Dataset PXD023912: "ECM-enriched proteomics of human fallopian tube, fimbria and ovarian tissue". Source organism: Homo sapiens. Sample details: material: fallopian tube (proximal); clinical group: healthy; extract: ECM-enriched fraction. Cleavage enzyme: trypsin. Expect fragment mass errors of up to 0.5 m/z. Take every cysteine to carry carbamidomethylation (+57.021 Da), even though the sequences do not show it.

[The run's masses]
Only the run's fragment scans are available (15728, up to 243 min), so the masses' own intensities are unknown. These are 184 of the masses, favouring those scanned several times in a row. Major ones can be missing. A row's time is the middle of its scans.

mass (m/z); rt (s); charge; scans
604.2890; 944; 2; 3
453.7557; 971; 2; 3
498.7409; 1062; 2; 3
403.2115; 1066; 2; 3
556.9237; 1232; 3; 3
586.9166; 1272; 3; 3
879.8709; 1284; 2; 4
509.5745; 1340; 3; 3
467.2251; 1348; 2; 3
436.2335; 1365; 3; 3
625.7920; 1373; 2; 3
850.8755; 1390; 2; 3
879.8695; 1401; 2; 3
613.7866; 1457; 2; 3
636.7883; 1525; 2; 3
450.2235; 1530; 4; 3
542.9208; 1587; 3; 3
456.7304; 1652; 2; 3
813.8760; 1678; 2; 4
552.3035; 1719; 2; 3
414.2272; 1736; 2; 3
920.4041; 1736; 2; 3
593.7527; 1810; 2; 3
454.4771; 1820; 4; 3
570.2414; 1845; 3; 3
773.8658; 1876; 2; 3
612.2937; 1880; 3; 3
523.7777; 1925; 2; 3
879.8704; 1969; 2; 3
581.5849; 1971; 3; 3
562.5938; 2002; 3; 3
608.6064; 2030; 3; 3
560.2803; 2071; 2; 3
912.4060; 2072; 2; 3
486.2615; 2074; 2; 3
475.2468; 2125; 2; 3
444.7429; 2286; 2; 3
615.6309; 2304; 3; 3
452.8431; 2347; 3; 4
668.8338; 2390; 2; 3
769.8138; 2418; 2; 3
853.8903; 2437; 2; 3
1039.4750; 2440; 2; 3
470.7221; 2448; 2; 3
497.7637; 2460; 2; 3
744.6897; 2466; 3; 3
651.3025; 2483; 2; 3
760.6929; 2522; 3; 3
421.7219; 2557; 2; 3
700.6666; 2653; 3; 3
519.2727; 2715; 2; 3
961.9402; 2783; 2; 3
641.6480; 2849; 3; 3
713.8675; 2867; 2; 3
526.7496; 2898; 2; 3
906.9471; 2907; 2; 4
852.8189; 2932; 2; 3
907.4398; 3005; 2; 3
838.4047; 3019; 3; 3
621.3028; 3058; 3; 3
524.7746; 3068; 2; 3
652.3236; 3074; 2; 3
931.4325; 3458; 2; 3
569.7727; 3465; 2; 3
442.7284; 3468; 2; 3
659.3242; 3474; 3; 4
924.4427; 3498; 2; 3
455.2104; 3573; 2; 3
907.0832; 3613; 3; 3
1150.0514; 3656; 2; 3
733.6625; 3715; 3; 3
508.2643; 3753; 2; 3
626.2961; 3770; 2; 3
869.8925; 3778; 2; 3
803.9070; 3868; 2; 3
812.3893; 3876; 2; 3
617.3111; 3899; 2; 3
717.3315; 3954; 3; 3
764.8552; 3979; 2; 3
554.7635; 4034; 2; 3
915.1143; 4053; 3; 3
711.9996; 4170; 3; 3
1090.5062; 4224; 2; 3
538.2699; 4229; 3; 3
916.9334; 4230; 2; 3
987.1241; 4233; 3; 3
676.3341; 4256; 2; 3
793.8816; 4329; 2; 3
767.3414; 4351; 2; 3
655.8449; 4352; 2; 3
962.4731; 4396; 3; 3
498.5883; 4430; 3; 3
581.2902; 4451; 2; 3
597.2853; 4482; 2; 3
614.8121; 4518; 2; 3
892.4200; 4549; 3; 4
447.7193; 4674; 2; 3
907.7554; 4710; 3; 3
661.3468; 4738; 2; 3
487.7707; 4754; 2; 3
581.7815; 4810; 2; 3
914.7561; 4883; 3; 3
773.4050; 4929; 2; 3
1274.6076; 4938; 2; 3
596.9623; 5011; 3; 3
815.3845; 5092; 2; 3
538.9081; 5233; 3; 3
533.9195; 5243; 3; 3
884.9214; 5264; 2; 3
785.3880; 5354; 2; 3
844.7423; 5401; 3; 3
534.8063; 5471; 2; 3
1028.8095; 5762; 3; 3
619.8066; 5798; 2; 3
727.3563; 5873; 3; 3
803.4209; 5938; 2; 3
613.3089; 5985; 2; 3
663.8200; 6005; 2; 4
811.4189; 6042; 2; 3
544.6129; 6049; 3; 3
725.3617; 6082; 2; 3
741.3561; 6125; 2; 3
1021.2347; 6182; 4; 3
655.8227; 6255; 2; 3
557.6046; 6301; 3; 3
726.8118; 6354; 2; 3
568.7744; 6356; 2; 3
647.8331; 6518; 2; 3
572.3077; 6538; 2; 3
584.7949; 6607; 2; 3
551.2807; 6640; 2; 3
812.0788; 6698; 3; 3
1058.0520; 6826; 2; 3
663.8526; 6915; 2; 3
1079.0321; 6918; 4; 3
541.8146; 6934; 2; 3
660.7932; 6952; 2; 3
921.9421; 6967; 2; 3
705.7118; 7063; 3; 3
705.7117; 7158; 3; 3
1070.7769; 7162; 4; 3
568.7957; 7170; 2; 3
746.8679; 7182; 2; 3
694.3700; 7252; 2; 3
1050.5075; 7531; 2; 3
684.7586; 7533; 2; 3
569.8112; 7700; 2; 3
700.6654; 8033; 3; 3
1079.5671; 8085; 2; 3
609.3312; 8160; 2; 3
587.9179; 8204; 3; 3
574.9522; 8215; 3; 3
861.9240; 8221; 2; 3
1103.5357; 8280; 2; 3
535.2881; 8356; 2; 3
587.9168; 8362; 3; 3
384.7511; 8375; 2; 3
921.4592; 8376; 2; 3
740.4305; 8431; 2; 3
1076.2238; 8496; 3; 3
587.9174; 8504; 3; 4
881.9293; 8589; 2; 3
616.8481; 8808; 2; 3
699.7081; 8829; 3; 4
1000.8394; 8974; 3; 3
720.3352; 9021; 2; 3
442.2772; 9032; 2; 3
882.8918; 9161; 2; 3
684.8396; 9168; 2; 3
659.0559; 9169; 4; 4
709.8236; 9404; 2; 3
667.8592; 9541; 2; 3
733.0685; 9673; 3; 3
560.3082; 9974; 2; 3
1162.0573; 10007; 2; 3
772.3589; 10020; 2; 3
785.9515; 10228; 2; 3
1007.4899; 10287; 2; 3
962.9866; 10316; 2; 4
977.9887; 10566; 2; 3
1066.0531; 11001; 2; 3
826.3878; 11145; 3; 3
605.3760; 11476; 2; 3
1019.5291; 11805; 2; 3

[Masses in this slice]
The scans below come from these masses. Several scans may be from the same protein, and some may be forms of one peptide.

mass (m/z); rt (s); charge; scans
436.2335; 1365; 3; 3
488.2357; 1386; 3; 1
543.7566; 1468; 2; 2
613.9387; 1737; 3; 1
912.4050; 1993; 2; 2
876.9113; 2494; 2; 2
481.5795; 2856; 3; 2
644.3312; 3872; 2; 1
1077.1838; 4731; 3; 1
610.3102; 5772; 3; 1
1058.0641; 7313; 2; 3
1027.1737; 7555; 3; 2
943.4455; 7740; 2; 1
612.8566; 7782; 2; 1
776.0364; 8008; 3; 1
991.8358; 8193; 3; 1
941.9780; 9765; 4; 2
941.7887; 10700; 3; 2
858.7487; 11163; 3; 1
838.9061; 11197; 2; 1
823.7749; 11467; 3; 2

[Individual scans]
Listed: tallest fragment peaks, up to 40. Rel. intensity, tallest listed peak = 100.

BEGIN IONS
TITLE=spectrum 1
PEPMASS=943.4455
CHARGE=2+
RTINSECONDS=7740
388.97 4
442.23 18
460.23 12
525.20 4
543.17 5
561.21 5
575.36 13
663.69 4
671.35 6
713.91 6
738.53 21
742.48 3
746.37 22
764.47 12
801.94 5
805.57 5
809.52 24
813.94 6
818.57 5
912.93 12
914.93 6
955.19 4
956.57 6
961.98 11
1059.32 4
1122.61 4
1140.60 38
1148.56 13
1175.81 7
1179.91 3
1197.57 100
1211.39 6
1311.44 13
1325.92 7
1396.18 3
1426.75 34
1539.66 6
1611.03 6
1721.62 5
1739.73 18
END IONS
Peaks accounted for: 1197.57 -> y11, 1140.60 -> y10, 1426.75 -> y13, 809.52 -> y7, 746.37 -> b7, 738.53 -> y6, 442.23 -> b4-18, 1739.73 -> b16, 575.36 -> y5, 1311.44 -> b12, 1148.56 -> b11, 460.23 -> b4, 1325.92 -> y12, 956.57 -> y8, 713.91 -> y13(2+), 813.94 -> y15(2+), 1539.66 -> y14, 671.35 -> b6-18, 543.17 -> b5-18, 1721.62 -> b16-18, 561.21 -> b5, 1059.32 -> b10-18, 663.69 -> y12(2+), 1122.61 -> y10-18
Interpretation: [Carbamyl]-DTSITQGPSFAYGELEK
Probability: 0.85
Other candidates: another sequence or form (confidence 0.15)
Source protein: Isoform 3 of Myosin-11 (MYH11, P35749-3) (or a close relative)

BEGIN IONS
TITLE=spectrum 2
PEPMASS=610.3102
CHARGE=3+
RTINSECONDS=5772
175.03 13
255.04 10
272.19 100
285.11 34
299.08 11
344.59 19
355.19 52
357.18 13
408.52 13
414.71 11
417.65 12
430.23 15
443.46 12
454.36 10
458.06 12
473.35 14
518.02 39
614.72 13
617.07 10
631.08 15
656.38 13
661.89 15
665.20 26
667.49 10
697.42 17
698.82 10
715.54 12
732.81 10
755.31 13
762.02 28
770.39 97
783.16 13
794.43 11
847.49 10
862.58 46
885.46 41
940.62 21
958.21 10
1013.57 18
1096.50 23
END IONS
Peaks accounted for: 272.19 -> y2, 770.39 -> b13-18(2+), 885.46 -> b7, 665.20 -> b11(2+), 1096.50 -> b9-18, 1013.57 -> b8, 697.42 -> y6-18, 175.03 -> y1, 614.72 -> b10(2+), 755.31 -> b6-17, 443.46 -> b7(2+), 715.54 -> y6
Interpretation: [Carbamyl]-NIDRTELQTITNDPR
Probability: 0.80
Other candidates: another sequence or form (confidence 0.20)
Source protein: Collagen alpha-3(VI) chain (COL6A3, P12111), if the peptide is right

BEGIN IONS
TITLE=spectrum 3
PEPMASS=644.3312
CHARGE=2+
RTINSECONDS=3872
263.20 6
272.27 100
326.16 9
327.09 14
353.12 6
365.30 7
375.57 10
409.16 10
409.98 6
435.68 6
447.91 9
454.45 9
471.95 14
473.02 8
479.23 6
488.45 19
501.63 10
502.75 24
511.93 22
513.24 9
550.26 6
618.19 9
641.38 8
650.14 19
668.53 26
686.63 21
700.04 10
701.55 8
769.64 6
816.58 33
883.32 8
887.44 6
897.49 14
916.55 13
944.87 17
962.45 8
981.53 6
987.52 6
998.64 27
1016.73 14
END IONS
Peaks accounted for: 272.27 -> y2, 816.58 -> y7, 998.64 -> b9-18, 668.53 -> b6-18, 686.63 -> b6, 944.87 -> y8, 1016.73 -> b9, 501.63 -> y4, 409.16 -> y7(2+), 454.45 -> b4-18, 769.64 -> b7-18
Interpretation: TELQTITNDPR
Probability: 0.95
Source protein: Collagen alpha-3(VI) chain (COL6A3, P12111)

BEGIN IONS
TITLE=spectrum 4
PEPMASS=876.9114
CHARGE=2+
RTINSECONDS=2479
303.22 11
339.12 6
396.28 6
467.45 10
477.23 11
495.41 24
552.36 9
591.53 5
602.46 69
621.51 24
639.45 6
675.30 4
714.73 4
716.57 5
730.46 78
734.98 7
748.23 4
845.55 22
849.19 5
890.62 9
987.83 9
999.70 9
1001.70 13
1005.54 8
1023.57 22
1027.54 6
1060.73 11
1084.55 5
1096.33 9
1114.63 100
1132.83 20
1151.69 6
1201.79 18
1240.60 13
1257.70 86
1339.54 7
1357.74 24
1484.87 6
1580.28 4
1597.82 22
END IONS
Peaks accounted for: no assignments
Interpretation: none found

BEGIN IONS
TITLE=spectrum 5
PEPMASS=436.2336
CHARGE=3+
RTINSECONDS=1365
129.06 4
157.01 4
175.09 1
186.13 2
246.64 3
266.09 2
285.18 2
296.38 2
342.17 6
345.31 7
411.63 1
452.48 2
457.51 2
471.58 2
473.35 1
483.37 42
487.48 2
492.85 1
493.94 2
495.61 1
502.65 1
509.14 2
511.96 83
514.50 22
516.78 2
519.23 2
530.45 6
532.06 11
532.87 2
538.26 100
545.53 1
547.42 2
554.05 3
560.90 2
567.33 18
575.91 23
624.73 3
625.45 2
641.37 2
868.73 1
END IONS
Peaks accounted for: 538.26 -> b12(2+), 511.96 -> y11(2+), 483.37 -> y10(2+), 575.91 -> y12(2+), 345.31 -> y3, 342.17 -> b4, 530.45 -> y5, 129.06 -> a2, 285.18 -> b3
Interpretation: GVQGPP[Oxidation]GPAGKP[Oxidation]GR
Probability: 0.65
Other candidates: GVQGPPGP[Oxidation]AGKP[Oxidation]GR (confidence 0.10); another sequence or form (confidence 0.25)
Source protein: Collagen alpha-1(V) chain (COL5A1, P20908), if the peptide is right

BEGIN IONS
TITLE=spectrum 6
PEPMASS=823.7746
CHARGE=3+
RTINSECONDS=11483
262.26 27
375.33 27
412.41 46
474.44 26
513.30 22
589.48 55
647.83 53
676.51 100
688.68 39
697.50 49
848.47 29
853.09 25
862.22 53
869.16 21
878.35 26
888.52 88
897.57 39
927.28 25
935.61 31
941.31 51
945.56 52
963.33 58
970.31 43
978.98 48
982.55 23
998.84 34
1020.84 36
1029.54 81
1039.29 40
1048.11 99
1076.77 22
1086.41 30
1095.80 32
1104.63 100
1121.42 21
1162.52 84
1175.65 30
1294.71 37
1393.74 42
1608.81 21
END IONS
Peaks accounted for: 1104.63 -> b23(2+), 676.51 -> y6, 1048.11 -> b22(2+), 888.52 -> b19-18(2+), 1162.52 -> b24(2+), 1029.54 -> y20(2+), 963.33 -> y9, 589.48 -> y5, 647.83 -> b14(2+), 862.22 -> b18(2+), 941.31 -> b20(2+), 697.50 -> b15(2+), 978.98 -> y19(2+), 412.41 -> b5, 1393.74 -> b15, 1039.29 -> b22-18(2+), 688.68 -> b15-18(2+), 897.57 -> b19(2+), 1294.71 -> b14, 998.84 -> b21(2+), 1095.80 -> b23-18(2+), 935.61 -> y18(2+), 1175.65 -> y11, 1086.41 -> y21(2+), 848.47 -> y8, 262.26 -> y2, 375.33 -> y3, 878.35 -> y17(2+), 474.44 -> y4, 853.09 -> b18-18(2+), 982.55 -> b11, 513.30 -> b6, 1076.77 -> y10, 1121.42 -> y22(2+), 869.16 -> y17-18(2+)
Interpretation: GVAALTSDPAVQAIVLDTASDVLDK
Probability: 0.99
Source protein: Talin-1 (TLN1, Q9Y490)

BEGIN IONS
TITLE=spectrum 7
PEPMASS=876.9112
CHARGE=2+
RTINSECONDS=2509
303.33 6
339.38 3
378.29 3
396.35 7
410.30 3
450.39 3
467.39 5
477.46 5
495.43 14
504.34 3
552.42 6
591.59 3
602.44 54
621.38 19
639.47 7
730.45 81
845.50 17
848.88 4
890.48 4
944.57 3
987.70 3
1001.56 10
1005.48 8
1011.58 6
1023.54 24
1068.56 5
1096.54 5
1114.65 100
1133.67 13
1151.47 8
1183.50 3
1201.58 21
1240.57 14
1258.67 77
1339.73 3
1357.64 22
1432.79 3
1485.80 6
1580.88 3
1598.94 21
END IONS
Peaks accounted for: no assignments
Interpretation: unknown

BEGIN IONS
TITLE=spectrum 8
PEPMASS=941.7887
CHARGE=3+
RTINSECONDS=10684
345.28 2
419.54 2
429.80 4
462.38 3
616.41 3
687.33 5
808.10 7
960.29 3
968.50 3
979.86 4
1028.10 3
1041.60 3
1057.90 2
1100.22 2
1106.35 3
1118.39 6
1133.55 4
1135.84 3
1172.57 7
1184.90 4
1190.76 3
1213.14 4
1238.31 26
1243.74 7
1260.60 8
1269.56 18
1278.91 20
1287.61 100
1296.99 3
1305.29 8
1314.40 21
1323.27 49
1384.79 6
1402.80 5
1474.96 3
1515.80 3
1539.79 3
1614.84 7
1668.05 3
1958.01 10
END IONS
Peaks accounted for: 1287.61 -> b25(2+), 1323.27 -> b26(2+), 1238.31 -> b24(2+), 1314.40 -> b26-18(2+), 1278.91 -> b25-18(2+), 1614.84 -> b16, 808.10 -> b16(2+), 1172.57 -> b11, 1243.74 -> b12, 979.86 -> b19(2+), 462.38 -> y4, 1041.60 -> b10-18
Interpretation: TEDSGLQTQVIAAATQCALSTSQLVAC
Probability: 0.60
Other candidates: another sequence or form (confidence 0.40)
Source protein: Talin-1 (TLN1, Q9Y490), if the peptide is right

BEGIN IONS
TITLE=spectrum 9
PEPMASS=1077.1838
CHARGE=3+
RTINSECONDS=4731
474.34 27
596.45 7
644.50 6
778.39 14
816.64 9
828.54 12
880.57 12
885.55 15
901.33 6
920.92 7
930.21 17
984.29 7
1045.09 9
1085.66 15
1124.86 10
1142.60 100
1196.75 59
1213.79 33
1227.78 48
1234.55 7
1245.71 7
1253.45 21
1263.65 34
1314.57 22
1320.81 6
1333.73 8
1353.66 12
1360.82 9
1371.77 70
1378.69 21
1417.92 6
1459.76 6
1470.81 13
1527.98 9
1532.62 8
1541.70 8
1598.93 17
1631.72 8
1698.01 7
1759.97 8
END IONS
Peaks accounted for: 1142.60 -> y12, 1371.77 -> y15, 1263.65 -> b14, 1213.79 -> y13, 474.34 -> y4, 1314.57 -> y14, 1378.69 -> b32(2+), 1598.93 -> y18, 930.21 -> b21(2+), 885.55 -> y9, 1085.66 -> y11, 778.39 -> b9, 1470.81 -> y16, 828.54 -> y8, 880.57 -> b20(2+), 1353.66 -> y15-18, 816.64 -> b18(2+), 1631.72 -> b18, 1759.97 -> b20, 1245.71 -> b14-18, 920.92 -> b21-18(2+), 1698.01 -> y19, 984.29 -> y22(2+), 1417.92 -> y31(2+), 644.50 -> y6
Interpretation: GPSGPP[Oxidation]GPDGNKGEP[Oxidation]GVVGAVGTAGP[Oxidation]SGPSGLP[Oxidation]GER
Probability: 0.30
Other candidates: another sequence or form (confidence 0.70)
Source protein: Collagen alpha-2(I) chain (COL1A2, P08123), if the peptide is right

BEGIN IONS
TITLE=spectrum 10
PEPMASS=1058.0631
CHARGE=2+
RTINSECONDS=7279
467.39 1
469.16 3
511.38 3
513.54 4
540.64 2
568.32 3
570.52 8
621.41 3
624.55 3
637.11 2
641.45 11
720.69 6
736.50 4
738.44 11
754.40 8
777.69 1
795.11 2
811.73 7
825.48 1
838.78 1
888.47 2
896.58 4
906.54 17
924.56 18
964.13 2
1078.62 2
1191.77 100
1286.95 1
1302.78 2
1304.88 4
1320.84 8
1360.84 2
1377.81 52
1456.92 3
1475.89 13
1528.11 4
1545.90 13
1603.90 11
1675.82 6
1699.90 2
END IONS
Peaks accounted for: 1191.77 -> y13, 1377.81 -> y15, 924.56 -> b11 or y10, 906.54 -> b11-18 or y10-18, 1545.90 -> b18, 641.45 -> y7, 738.44 -> b9, 1320.84 -> y14, 570.52 -> y6, 754.40 -> y8, 811.73 -> y9, 1675.82 -> y19, 720.69 -> b9-18, 896.58 -> a11, 1528.11 -> b18-18, 1304.88 -> b15, 513.54 -> y5, 736.50 -> y8-18, 511.38 -> b6, 568.32 -> b7, 621.41 -> b8-18, 624.55 -> y7-17, 1456.92 -> b17-18, 964.13 -> y22-18(2+), 1078.62 -> y12, 1302.78 -> y14-18, 1699.90 -> b20
Interpretation: GLP[Oxidation]GVAGAVGEP[Oxidation]GPLGIAGPP[Oxidation]GAR
Probability: 0.70
Other candidates: another sequence or form (confidence 0.30)
Source protein: Collagen alpha-2(I) chain (COL1A2, P08123), if the peptide is right

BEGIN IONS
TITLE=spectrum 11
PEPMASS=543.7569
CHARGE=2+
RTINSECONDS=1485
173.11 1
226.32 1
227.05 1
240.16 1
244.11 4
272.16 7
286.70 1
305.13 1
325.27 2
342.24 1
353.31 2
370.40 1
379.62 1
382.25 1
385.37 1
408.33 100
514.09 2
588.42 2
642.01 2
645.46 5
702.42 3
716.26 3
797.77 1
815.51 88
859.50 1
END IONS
Peaks accounted for: 408.33 -> y9(2+), 815.51 -> y9, 272.16 -> b3, 645.46 -> y7, 244.11 -> a3, 702.42 -> y8
Interpretation: DGVP[Oxidation]GGPGETGK
Probability: 0.90
Source protein: Collagen alpha-3(VI) chain (COL6A3, P12111)

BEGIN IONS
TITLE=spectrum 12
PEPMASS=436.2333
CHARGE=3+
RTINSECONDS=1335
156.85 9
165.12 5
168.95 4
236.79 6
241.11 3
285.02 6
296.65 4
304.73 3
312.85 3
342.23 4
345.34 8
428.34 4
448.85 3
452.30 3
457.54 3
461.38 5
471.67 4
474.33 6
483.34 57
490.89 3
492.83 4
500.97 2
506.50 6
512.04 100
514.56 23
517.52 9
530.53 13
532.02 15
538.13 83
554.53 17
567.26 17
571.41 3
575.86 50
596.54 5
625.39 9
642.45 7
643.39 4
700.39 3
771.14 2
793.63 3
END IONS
Peaks accounted for: 512.04 -> y11(2+), 538.13 -> b12(2+), 483.34 -> y10(2+), 575.86 -> y12(2+), 567.26 -> b13(2+) or y12-17(2+), 530.53 -> y5, 625.39 -> y13(2+), 345.34 -> y3, 342.23 -> b4
Interpretation: GVQGPP[Oxidation]GPAGKP[Oxidation]GR
Probability: 0.55
Other candidates: GVQGPPGP[Oxidation]AGKP[Oxidation]GR (confidence 0.05); another sequence or form (confidence 0.40)
Source protein: Collagen alpha-1(V) chain (COL5A1, P20908), if the peptide is right

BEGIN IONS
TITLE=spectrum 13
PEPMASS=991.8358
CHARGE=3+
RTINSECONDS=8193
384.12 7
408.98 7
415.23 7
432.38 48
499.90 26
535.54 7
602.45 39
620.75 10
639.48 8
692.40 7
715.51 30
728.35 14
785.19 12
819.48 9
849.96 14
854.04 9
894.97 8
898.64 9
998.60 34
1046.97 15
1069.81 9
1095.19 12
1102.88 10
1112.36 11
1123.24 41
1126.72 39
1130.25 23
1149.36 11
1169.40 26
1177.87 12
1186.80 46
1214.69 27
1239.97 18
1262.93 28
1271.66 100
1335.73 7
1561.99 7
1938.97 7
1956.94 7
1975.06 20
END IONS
Peaks accounted for: 1271.66 -> b29(2+), 432.38 -> y4, 1186.80 -> b27(2+), 1123.24 -> y24(2+), 1126.72 -> y12, 602.45 -> y6, 998.60 -> y10, 715.51 -> y7, 1262.93 -> b29-18(2+), 499.90 -> y10(2+), 1169.40 -> b14, 1130.25 -> b26(2+), 1239.97 -> y13, 728.35 -> b9, 785.19 -> b10, 1177.87 -> b27-18(2+), 1095.19 -> y23(2+), 620.75 -> y13(2+), 1069.81 -> y11, 898.64 -> b11, 639.48 -> b8-18, 535.54 -> y11(2+), 1335.73 -> y14-17
Interpretation: GPSGEAGTAGP[Oxidation]P[Oxidation]GTP[Oxidation]GPQGLLGAP[Oxidation]GILGLP[Oxidation]GSR
Probability: 0.30
Other candidates: GPSGEAGTAGPP[Oxidation]GTP[Oxidation]GP[Oxidation]QGLLGAP[Oxidation]GILGLP[Oxidation]GSR (confidence 0.10); another sequence or form (confidence 0.60)
Source protein: Collagen alpha-2(I) chain (COL1A2, P08123), if the peptide is right

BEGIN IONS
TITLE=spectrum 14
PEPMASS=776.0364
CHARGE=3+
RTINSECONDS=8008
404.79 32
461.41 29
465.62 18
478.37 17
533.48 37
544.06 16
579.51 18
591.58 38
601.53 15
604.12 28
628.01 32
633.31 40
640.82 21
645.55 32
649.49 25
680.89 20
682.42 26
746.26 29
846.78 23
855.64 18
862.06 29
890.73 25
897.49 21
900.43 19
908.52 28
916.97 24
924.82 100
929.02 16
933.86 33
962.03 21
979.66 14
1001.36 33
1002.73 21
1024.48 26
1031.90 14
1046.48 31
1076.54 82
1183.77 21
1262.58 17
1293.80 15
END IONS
Peaks accounted for: 1076.54 -> b22(2+), 591.58 -> b12(2+), 533.48 -> y4, 933.86 -> y19(2+), 1046.48 -> y10, 862.06 -> b18(2+), 461.41 -> b4, 640.82 -> b13(2+), 897.49 -> b19(2+), 962.03 -> b20(2+), 900.43 -> y9-17, 855.64 -> b8
Interpretation: MEAEPAEPLAAAVEAANGAEQTR
Probability: 0.90
Source protein: Smoothelin (SMTN, P53814)

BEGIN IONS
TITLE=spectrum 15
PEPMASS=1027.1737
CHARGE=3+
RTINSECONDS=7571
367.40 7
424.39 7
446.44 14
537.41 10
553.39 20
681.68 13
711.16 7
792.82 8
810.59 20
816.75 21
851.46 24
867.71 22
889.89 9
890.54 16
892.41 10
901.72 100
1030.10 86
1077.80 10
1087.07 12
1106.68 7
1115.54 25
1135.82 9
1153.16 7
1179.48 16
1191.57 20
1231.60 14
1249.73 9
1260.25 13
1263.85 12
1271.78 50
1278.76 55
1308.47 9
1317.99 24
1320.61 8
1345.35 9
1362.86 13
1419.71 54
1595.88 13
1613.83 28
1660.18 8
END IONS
Peaks accounted for: 901.72 -> y19(2+), 1030.10 -> y22(2+), 1278.76 -> b14, 1419.71 -> y15, 1271.78 -> y27(2+), 1613.83 -> y17-18, 1115.54 -> y24(2+), 851.46 -> b9, 867.71 -> y9, 816.75 -> y17(2+), 810.59 -> y8, 1191.57 -> b13, 1179.48 -> y25(2+), 890.54 -> b10-18, 1231.60 -> b27-18(2+) or y13-18, 1260.25 -> b28-18(2+), 1362.86 -> y14, 537.41 -> b6, 1077.80 -> y23-18(2+) or y11-18, 1135.82 -> b25(2+), 1249.73 -> y13
Interpretation: GIP[Oxidation]GPVGEQGLP[Oxidation]GSP[Oxidation]GPDGP[Oxidation]PGPMGPP[Oxidation]GLP[Oxidation]GLK
Probability: 0.30
Other candidates: another sequence or form (confidence 0.70)
Source protein: Collagen alpha-1(V) chain (COL5A1, P20908), if the peptide is right

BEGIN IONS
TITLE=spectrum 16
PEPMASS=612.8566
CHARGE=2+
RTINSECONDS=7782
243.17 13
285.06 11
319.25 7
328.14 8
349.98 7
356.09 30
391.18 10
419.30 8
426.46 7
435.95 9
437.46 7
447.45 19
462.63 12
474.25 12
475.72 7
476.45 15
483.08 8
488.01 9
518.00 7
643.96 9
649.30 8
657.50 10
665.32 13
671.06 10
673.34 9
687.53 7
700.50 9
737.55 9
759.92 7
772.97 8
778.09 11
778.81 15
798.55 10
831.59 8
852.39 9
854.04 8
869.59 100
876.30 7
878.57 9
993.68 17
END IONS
Peaks accounted for: 869.59 -> y8, 356.09 -> b3, 447.45 -> y4, 993.68 -> b9, 665.32 -> b6, 243.17 -> b2, 878.57 -> a8, 673.34 -> y6, 319.25 -> y3, 426.46 -> y8-18(2+)
Interpretation: [Carbamyl]-AQLPVLLQSGR
Probability: 0.85
Other candidates: another sequence or form (confidence 0.15)
Source protein: Collagen alpha-1(XXI) chain (COL21A1, Q96P44)

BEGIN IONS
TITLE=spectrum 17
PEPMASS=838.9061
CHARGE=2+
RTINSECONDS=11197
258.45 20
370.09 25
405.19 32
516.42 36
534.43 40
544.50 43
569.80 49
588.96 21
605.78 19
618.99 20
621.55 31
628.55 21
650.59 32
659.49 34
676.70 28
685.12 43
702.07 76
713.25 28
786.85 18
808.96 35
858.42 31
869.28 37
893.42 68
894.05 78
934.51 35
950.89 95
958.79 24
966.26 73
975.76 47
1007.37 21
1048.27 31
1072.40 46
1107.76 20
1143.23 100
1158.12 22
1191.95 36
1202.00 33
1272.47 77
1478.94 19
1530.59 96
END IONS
Peaks accounted for: 1143.23 -> b10, 1530.59 -> b13, 1272.47 -> b11, 702.07 -> b6, 1072.40 -> b9, 534.43 -> y4, 405.19 -> y3, 588.96 -> b5
Interpretation: [Carbamyl]-TLAEMLLQEAEEEK
Probability: 0.90
Source protein: Olfactomedin-like protein 1 (OLFML1, Q6UWY5)

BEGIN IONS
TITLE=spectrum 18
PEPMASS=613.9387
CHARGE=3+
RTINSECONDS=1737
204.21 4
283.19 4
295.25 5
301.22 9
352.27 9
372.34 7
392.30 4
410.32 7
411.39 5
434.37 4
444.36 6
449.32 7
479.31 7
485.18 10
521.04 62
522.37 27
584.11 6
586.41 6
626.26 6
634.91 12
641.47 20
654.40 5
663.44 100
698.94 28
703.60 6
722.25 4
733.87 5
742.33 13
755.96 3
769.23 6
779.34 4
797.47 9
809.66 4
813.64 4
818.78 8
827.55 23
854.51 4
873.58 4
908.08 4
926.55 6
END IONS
Peaks accounted for: 663.44 -> y14(2+), 698.94 -> y15(2+), 522.37 -> y11(2+), 827.55 -> y18(2+), 641.47 -> a8, 742.33 -> y16(2+) or y8-18, 634.91 -> y13(2+), 485.18 -> y10-18(2+) or y10-17(2+), 352.27 -> y7(2+), 797.47 -> b9, 818.78 -> y18-18(2+) or b18(2+), 703.60 -> y7, 586.41 -> y12(2+), 873.58 -> y9, 854.51 -> b10, 204.21 -> y2
Interpretation: GEP[Oxidation]GSAGPQGP[Oxidation]P[Oxidation]GPSGEEGK
Probability: 0.70
Other candidates: another sequence or form (confidence 0.30)
Source protein: Collagen alpha-2(I) chain (COL1A2, P08123), if the peptide is right

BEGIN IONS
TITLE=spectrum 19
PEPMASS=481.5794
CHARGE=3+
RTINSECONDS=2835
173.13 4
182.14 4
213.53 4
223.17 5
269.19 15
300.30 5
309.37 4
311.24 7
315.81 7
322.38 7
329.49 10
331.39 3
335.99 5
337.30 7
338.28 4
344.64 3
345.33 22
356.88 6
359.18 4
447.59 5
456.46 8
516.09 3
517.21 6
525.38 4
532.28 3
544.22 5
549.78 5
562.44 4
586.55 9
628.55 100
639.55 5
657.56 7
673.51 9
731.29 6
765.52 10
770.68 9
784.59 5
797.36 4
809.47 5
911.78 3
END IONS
Peaks accounted for: no assignments
Interpretation: not identified

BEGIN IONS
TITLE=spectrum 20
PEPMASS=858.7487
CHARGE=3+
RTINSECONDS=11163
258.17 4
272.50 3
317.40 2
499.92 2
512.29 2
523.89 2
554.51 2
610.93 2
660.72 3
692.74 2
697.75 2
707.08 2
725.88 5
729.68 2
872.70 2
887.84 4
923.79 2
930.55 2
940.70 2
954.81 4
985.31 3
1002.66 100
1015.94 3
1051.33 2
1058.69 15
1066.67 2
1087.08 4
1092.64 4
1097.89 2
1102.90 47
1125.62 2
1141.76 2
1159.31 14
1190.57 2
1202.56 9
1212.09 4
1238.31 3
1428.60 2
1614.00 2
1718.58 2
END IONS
Peaks accounted for: no assignments
Interpretation: no confident match

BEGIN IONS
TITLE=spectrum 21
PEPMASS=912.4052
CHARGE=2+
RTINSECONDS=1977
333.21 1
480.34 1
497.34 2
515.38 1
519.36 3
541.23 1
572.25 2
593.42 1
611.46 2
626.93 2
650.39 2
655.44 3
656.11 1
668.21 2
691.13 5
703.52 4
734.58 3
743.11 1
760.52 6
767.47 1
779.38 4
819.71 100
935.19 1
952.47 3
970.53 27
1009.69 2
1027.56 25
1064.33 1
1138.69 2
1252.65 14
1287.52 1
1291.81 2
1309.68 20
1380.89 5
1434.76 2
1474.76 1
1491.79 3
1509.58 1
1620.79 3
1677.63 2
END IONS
Peaks accounted for: 819.71 -> y18(2+), 970.53 -> y10, 1027.56 -> y11, 1309.68 -> y14, 1252.65 -> y13, 760.52 -> y8, 691.13 -> y15(2+), 1380.89 -> y15, 703.52 -> y7, 779.38 -> b9-18, 519.36 -> y5, 655.44 -> y14(2+), 952.47 -> y10-18, 734.58 -> y16(2+), 1491.79 -> b17, 1138.69 -> y12-17, 572.25 -> b7, 1009.69 -> y11-18, 626.93 -> y13(2+), 497.34 -> b6-18, 1474.76 -> b17-17, 333.21 -> y3
Interpretation: GEP[Oxidation]GSAGPQGPP[Oxidation]GPSGEEGK
Probability: 0.70
Other candidates: another sequence or form (confidence 0.30)
Source protein: Collagen alpha-2(I) chain (COL1A2, P08123), if the peptide is right

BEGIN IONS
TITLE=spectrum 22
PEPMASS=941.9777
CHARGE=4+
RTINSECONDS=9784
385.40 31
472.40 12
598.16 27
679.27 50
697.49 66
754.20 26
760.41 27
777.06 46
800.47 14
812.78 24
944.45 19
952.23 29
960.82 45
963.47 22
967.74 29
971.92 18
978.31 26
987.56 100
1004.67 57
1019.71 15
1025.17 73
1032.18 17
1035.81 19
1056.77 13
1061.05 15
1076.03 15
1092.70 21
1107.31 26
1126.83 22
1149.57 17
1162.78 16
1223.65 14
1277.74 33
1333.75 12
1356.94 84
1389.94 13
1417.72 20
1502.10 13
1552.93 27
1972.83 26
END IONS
Peaks accounted for: 987.56 -> b21(2+), 1356.94 -> y13, 1025.17 -> y21(2+), 697.49 -> b7, 1004.67 -> b11-17, 679.27 -> y13(2+), 777.06 -> y15(2+), 960.82 -> y20(2+), 385.40 -> y3, 952.23 -> b20(2+), 1552.93 -> y15, 1107.31 -> b24(2+), 812.78 -> y16(2+), 472.40 -> y4
Interpretation: DGQEGPIGPP[Oxidation]GPQGEQGVEGAPAAPVPQVAFSAALSLPR
Probability: 0.35
Other candidates: another sequence or form (confidence 0.65)
Source protein: EMILIN-1 (EMILIN1, Q9Y6C2), if the peptide is right

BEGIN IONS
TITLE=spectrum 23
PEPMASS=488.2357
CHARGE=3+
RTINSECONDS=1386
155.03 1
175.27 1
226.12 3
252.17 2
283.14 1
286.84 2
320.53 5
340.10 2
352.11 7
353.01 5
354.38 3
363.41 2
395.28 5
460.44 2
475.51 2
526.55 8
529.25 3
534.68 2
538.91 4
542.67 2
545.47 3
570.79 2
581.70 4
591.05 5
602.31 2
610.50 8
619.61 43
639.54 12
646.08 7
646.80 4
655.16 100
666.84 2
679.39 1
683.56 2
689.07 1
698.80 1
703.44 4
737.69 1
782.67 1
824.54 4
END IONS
Peaks accounted for: 655.16 -> y12(2+), 591.05 -> y11(2+), 703.44 -> y13(2+)
Interpretation: GPQDGNQQPAPPEK
Probability: 0.60
Other candidates: another sequence or form (confidence 0.40)
Source protein: Pleckstrin homology domain-containing family O member 1 (PLEKHO1, Q53GL0), if the peptide is right

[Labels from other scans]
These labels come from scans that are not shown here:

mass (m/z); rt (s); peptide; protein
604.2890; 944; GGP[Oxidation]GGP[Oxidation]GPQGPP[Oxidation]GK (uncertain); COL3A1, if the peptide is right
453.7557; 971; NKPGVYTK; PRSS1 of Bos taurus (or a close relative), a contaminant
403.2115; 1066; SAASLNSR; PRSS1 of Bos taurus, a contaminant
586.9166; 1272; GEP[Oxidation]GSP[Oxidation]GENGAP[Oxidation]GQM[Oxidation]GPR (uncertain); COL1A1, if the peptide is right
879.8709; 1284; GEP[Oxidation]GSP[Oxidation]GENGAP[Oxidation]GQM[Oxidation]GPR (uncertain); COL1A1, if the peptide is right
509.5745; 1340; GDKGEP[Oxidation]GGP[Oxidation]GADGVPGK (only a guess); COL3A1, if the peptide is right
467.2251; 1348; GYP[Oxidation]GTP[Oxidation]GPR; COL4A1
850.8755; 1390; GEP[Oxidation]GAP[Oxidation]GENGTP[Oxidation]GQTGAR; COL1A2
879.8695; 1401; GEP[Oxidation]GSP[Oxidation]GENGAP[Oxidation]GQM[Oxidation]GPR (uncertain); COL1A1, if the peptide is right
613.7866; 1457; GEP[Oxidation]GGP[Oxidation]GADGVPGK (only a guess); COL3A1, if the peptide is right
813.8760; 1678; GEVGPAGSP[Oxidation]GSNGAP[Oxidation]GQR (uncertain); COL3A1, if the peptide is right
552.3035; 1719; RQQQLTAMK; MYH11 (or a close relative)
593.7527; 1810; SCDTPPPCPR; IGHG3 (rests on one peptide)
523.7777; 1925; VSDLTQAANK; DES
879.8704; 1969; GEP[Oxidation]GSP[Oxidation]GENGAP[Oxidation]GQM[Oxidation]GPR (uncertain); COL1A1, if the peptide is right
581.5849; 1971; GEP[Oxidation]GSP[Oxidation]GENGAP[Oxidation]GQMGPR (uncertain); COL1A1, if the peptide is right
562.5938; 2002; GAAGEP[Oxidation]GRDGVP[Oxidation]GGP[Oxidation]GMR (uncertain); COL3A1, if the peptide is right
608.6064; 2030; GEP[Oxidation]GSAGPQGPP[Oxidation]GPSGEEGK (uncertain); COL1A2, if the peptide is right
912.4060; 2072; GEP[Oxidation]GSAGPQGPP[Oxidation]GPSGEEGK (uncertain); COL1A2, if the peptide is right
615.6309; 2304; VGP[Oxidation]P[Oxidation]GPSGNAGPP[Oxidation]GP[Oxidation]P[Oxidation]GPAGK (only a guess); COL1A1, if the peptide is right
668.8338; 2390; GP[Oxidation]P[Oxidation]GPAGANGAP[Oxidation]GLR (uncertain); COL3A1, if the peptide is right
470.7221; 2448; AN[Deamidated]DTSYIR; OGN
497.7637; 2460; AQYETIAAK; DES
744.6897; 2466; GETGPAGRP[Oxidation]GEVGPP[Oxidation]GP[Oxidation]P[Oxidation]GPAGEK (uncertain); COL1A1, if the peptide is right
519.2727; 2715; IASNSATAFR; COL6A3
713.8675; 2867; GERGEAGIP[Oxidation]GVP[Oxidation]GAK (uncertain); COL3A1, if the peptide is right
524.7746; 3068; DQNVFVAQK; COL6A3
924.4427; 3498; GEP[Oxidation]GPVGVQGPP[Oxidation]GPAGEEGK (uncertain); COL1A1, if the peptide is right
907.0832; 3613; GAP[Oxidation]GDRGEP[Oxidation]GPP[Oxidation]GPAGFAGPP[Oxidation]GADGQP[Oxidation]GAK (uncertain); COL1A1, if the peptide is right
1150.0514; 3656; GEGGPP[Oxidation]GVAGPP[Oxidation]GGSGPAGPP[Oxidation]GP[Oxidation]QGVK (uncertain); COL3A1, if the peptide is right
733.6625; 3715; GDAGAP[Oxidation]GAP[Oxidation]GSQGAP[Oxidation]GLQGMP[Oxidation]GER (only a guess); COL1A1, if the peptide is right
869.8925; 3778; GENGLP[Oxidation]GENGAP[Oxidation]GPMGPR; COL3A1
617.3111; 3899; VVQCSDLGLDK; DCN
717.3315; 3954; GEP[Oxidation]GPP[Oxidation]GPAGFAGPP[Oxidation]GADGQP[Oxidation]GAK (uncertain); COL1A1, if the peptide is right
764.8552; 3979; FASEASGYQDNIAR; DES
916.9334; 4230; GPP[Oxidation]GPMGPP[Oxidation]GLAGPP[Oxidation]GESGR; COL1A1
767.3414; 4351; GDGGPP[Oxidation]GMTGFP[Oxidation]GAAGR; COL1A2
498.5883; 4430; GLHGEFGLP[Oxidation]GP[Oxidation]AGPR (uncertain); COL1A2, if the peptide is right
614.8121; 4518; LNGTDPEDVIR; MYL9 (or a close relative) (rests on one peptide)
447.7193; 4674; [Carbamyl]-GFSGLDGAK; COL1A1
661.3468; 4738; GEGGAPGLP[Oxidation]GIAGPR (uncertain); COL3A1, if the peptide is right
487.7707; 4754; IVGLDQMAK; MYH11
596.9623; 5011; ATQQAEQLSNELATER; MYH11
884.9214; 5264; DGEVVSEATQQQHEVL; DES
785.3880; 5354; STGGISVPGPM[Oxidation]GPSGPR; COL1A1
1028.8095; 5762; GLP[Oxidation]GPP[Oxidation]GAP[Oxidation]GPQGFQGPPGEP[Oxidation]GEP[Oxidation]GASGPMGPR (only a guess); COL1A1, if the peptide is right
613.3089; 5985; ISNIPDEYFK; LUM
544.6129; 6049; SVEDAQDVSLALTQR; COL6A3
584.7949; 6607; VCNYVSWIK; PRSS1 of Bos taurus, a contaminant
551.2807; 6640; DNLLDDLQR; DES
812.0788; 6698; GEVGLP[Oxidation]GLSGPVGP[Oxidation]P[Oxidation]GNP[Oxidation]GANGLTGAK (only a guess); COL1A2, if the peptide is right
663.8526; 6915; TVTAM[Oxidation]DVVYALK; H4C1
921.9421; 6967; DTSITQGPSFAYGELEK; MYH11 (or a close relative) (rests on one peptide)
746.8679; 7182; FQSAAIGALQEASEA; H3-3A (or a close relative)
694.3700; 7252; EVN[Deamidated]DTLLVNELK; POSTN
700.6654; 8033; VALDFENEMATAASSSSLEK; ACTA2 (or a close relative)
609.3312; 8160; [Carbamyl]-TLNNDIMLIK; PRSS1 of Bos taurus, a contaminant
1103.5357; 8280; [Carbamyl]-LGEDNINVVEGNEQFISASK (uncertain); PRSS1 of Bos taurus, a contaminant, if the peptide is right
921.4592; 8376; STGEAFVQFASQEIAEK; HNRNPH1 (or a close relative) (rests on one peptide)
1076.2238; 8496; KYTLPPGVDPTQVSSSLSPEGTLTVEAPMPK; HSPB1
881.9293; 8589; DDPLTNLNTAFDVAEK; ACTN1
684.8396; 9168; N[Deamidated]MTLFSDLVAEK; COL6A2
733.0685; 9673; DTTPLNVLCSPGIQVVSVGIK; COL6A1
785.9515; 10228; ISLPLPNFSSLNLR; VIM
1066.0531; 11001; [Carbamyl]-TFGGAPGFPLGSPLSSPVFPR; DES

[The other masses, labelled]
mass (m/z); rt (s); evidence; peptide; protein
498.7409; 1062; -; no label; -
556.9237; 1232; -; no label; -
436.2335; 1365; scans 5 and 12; GVQGPP[Oxidation]GPAGKP[Oxidation]GR (uncertain); COL5A1, if the peptide is right
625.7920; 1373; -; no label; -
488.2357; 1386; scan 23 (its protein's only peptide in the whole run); GPQDGNQQPAPPEK (uncertain); PLEKHO1, if the peptide is right (rests on one peptide)
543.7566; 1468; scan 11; DGVP[Oxidation]GGPGETGK; COL6A3
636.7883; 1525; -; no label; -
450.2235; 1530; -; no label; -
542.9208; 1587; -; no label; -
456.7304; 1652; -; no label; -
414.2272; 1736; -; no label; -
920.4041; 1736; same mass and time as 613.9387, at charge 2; GEP[Oxidation]GSAGPQGP[Oxidation]P[Oxidation]GPSGEEGK (uncertain); COL1A2, if the peptide is right
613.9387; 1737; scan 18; GEP[Oxidation]GSAGPQGP[Oxidation]P[Oxidation]GPSGEEGK (uncertain); COL1A2, if the peptide is right
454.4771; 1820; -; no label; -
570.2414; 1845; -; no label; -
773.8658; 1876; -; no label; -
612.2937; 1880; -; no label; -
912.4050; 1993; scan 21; GEP[Oxidation]GSAGPQGPP[Oxidation]GPSGEEGK (uncertain); COL1A2, if the peptide is right
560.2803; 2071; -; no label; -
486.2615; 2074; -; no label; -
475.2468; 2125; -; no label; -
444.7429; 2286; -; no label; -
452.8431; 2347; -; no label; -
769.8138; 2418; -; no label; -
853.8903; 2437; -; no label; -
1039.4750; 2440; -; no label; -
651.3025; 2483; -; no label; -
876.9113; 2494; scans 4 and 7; no label; -
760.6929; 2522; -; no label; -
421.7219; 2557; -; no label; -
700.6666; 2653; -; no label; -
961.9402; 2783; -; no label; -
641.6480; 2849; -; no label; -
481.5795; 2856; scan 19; no label; -
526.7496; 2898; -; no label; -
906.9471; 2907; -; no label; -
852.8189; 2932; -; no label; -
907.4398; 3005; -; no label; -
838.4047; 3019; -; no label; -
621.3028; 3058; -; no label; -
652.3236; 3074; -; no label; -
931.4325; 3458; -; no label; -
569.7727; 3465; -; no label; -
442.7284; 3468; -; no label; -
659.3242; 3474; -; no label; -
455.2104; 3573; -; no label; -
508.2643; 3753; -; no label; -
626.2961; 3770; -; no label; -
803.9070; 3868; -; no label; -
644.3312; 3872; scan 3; TELQTITNDPR; COL6A3
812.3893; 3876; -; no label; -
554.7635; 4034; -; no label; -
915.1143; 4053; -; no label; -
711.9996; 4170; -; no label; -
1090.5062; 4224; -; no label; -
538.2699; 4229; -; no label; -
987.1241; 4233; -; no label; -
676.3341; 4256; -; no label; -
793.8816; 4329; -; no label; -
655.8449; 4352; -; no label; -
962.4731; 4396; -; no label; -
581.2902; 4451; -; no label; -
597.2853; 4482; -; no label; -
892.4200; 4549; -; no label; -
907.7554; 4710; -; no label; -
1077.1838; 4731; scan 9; GPSGPP[Oxidation]GPDGNKGEP[Oxidation]GVVGAVGTAGP[Oxidation]SGPSGLP[Oxidation]GER (only a guess); COL1A2, if the peptide is right
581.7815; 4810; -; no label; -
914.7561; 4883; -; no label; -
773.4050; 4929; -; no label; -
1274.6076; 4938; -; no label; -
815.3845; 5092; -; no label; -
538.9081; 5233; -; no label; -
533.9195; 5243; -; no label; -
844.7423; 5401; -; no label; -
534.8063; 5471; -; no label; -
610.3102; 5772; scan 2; [Carbamyl]-NIDRTELQTITNDPR (uncertain); COL6A3, if the peptide is right
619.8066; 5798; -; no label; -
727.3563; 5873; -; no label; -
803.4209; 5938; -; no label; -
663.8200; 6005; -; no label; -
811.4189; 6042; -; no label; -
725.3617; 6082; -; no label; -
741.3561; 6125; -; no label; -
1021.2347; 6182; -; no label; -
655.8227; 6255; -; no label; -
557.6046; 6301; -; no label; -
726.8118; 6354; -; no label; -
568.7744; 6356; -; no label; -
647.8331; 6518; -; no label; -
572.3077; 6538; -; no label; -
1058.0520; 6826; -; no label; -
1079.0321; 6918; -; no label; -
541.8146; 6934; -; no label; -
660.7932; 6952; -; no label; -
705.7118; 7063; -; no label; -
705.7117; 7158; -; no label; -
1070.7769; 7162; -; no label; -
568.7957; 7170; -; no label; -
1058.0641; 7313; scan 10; GLP[Oxidation]GVAGAVGEP[Oxidation]GPLGIAGPP[Oxidation]GAR (uncertain); COL1A2, if the peptide is right
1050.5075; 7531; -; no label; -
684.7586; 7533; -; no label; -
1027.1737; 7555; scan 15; GIP[Oxidation]GPVGEQGLP[Oxidation]GSP[Oxidation]GPDGP[Oxidation]PGPMGPP[Oxidation]GLP[Oxidation]GLK (only a guess); COL5A1, if the peptide is right
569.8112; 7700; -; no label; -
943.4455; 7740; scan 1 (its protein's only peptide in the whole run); [Carbamyl]-DTSITQGPSFAYGELEK; MYH11 (or a close relative) (rests on one peptide)
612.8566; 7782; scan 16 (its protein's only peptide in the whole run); [Carbamyl]-AQLPVLLQSGR; COL21A1 (rests on one peptide)
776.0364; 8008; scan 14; MEAEPAEPLAAAVEAANGAEQTR; SMTN
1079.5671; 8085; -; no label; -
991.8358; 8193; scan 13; GPSGEAGTAGP[Oxidation]P[Oxidation]GTP[Oxidation]GPQGLLGAP[Oxidation]GILGLP[Oxidation]GSR (only a guess); COL1A2, if the peptide is right
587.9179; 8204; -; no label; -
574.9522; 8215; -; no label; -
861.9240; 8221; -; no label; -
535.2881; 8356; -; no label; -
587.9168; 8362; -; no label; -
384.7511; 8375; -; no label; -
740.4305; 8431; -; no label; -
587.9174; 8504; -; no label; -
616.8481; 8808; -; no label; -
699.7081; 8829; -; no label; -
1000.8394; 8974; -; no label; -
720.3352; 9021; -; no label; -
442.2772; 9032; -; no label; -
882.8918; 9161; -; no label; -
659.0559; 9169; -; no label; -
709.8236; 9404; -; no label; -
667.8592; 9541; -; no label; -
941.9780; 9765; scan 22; DGQEGPIGPP[Oxidation]GPQGEQGVEGAPAAPVPQVAFSAALSLPR (only a guess); EMILIN1, if the peptide is right
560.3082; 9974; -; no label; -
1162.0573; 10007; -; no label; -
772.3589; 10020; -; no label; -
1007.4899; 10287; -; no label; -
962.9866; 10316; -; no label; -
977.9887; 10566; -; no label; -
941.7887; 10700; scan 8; TEDSGLQTQVIAAATQCALSTSQLVAC (uncertain); TLN1, if the peptide is right
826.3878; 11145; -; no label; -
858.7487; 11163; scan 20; no label; -
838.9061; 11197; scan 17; [Carbamyl]-TLAEMLLQEAEEEK; OLFML1
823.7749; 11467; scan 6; GVAALTSDPAVQAIVLDTASDVLDK; TLN1
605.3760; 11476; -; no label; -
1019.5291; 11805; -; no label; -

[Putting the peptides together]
- Scans 3 and 11: 2 peptides of Collagen alpha-3(VI) chain (COL6A3, P12111). These scans cover residues 1581-1591 and 2185-2196 of its 3177 residues. Scan 2 may belong here too.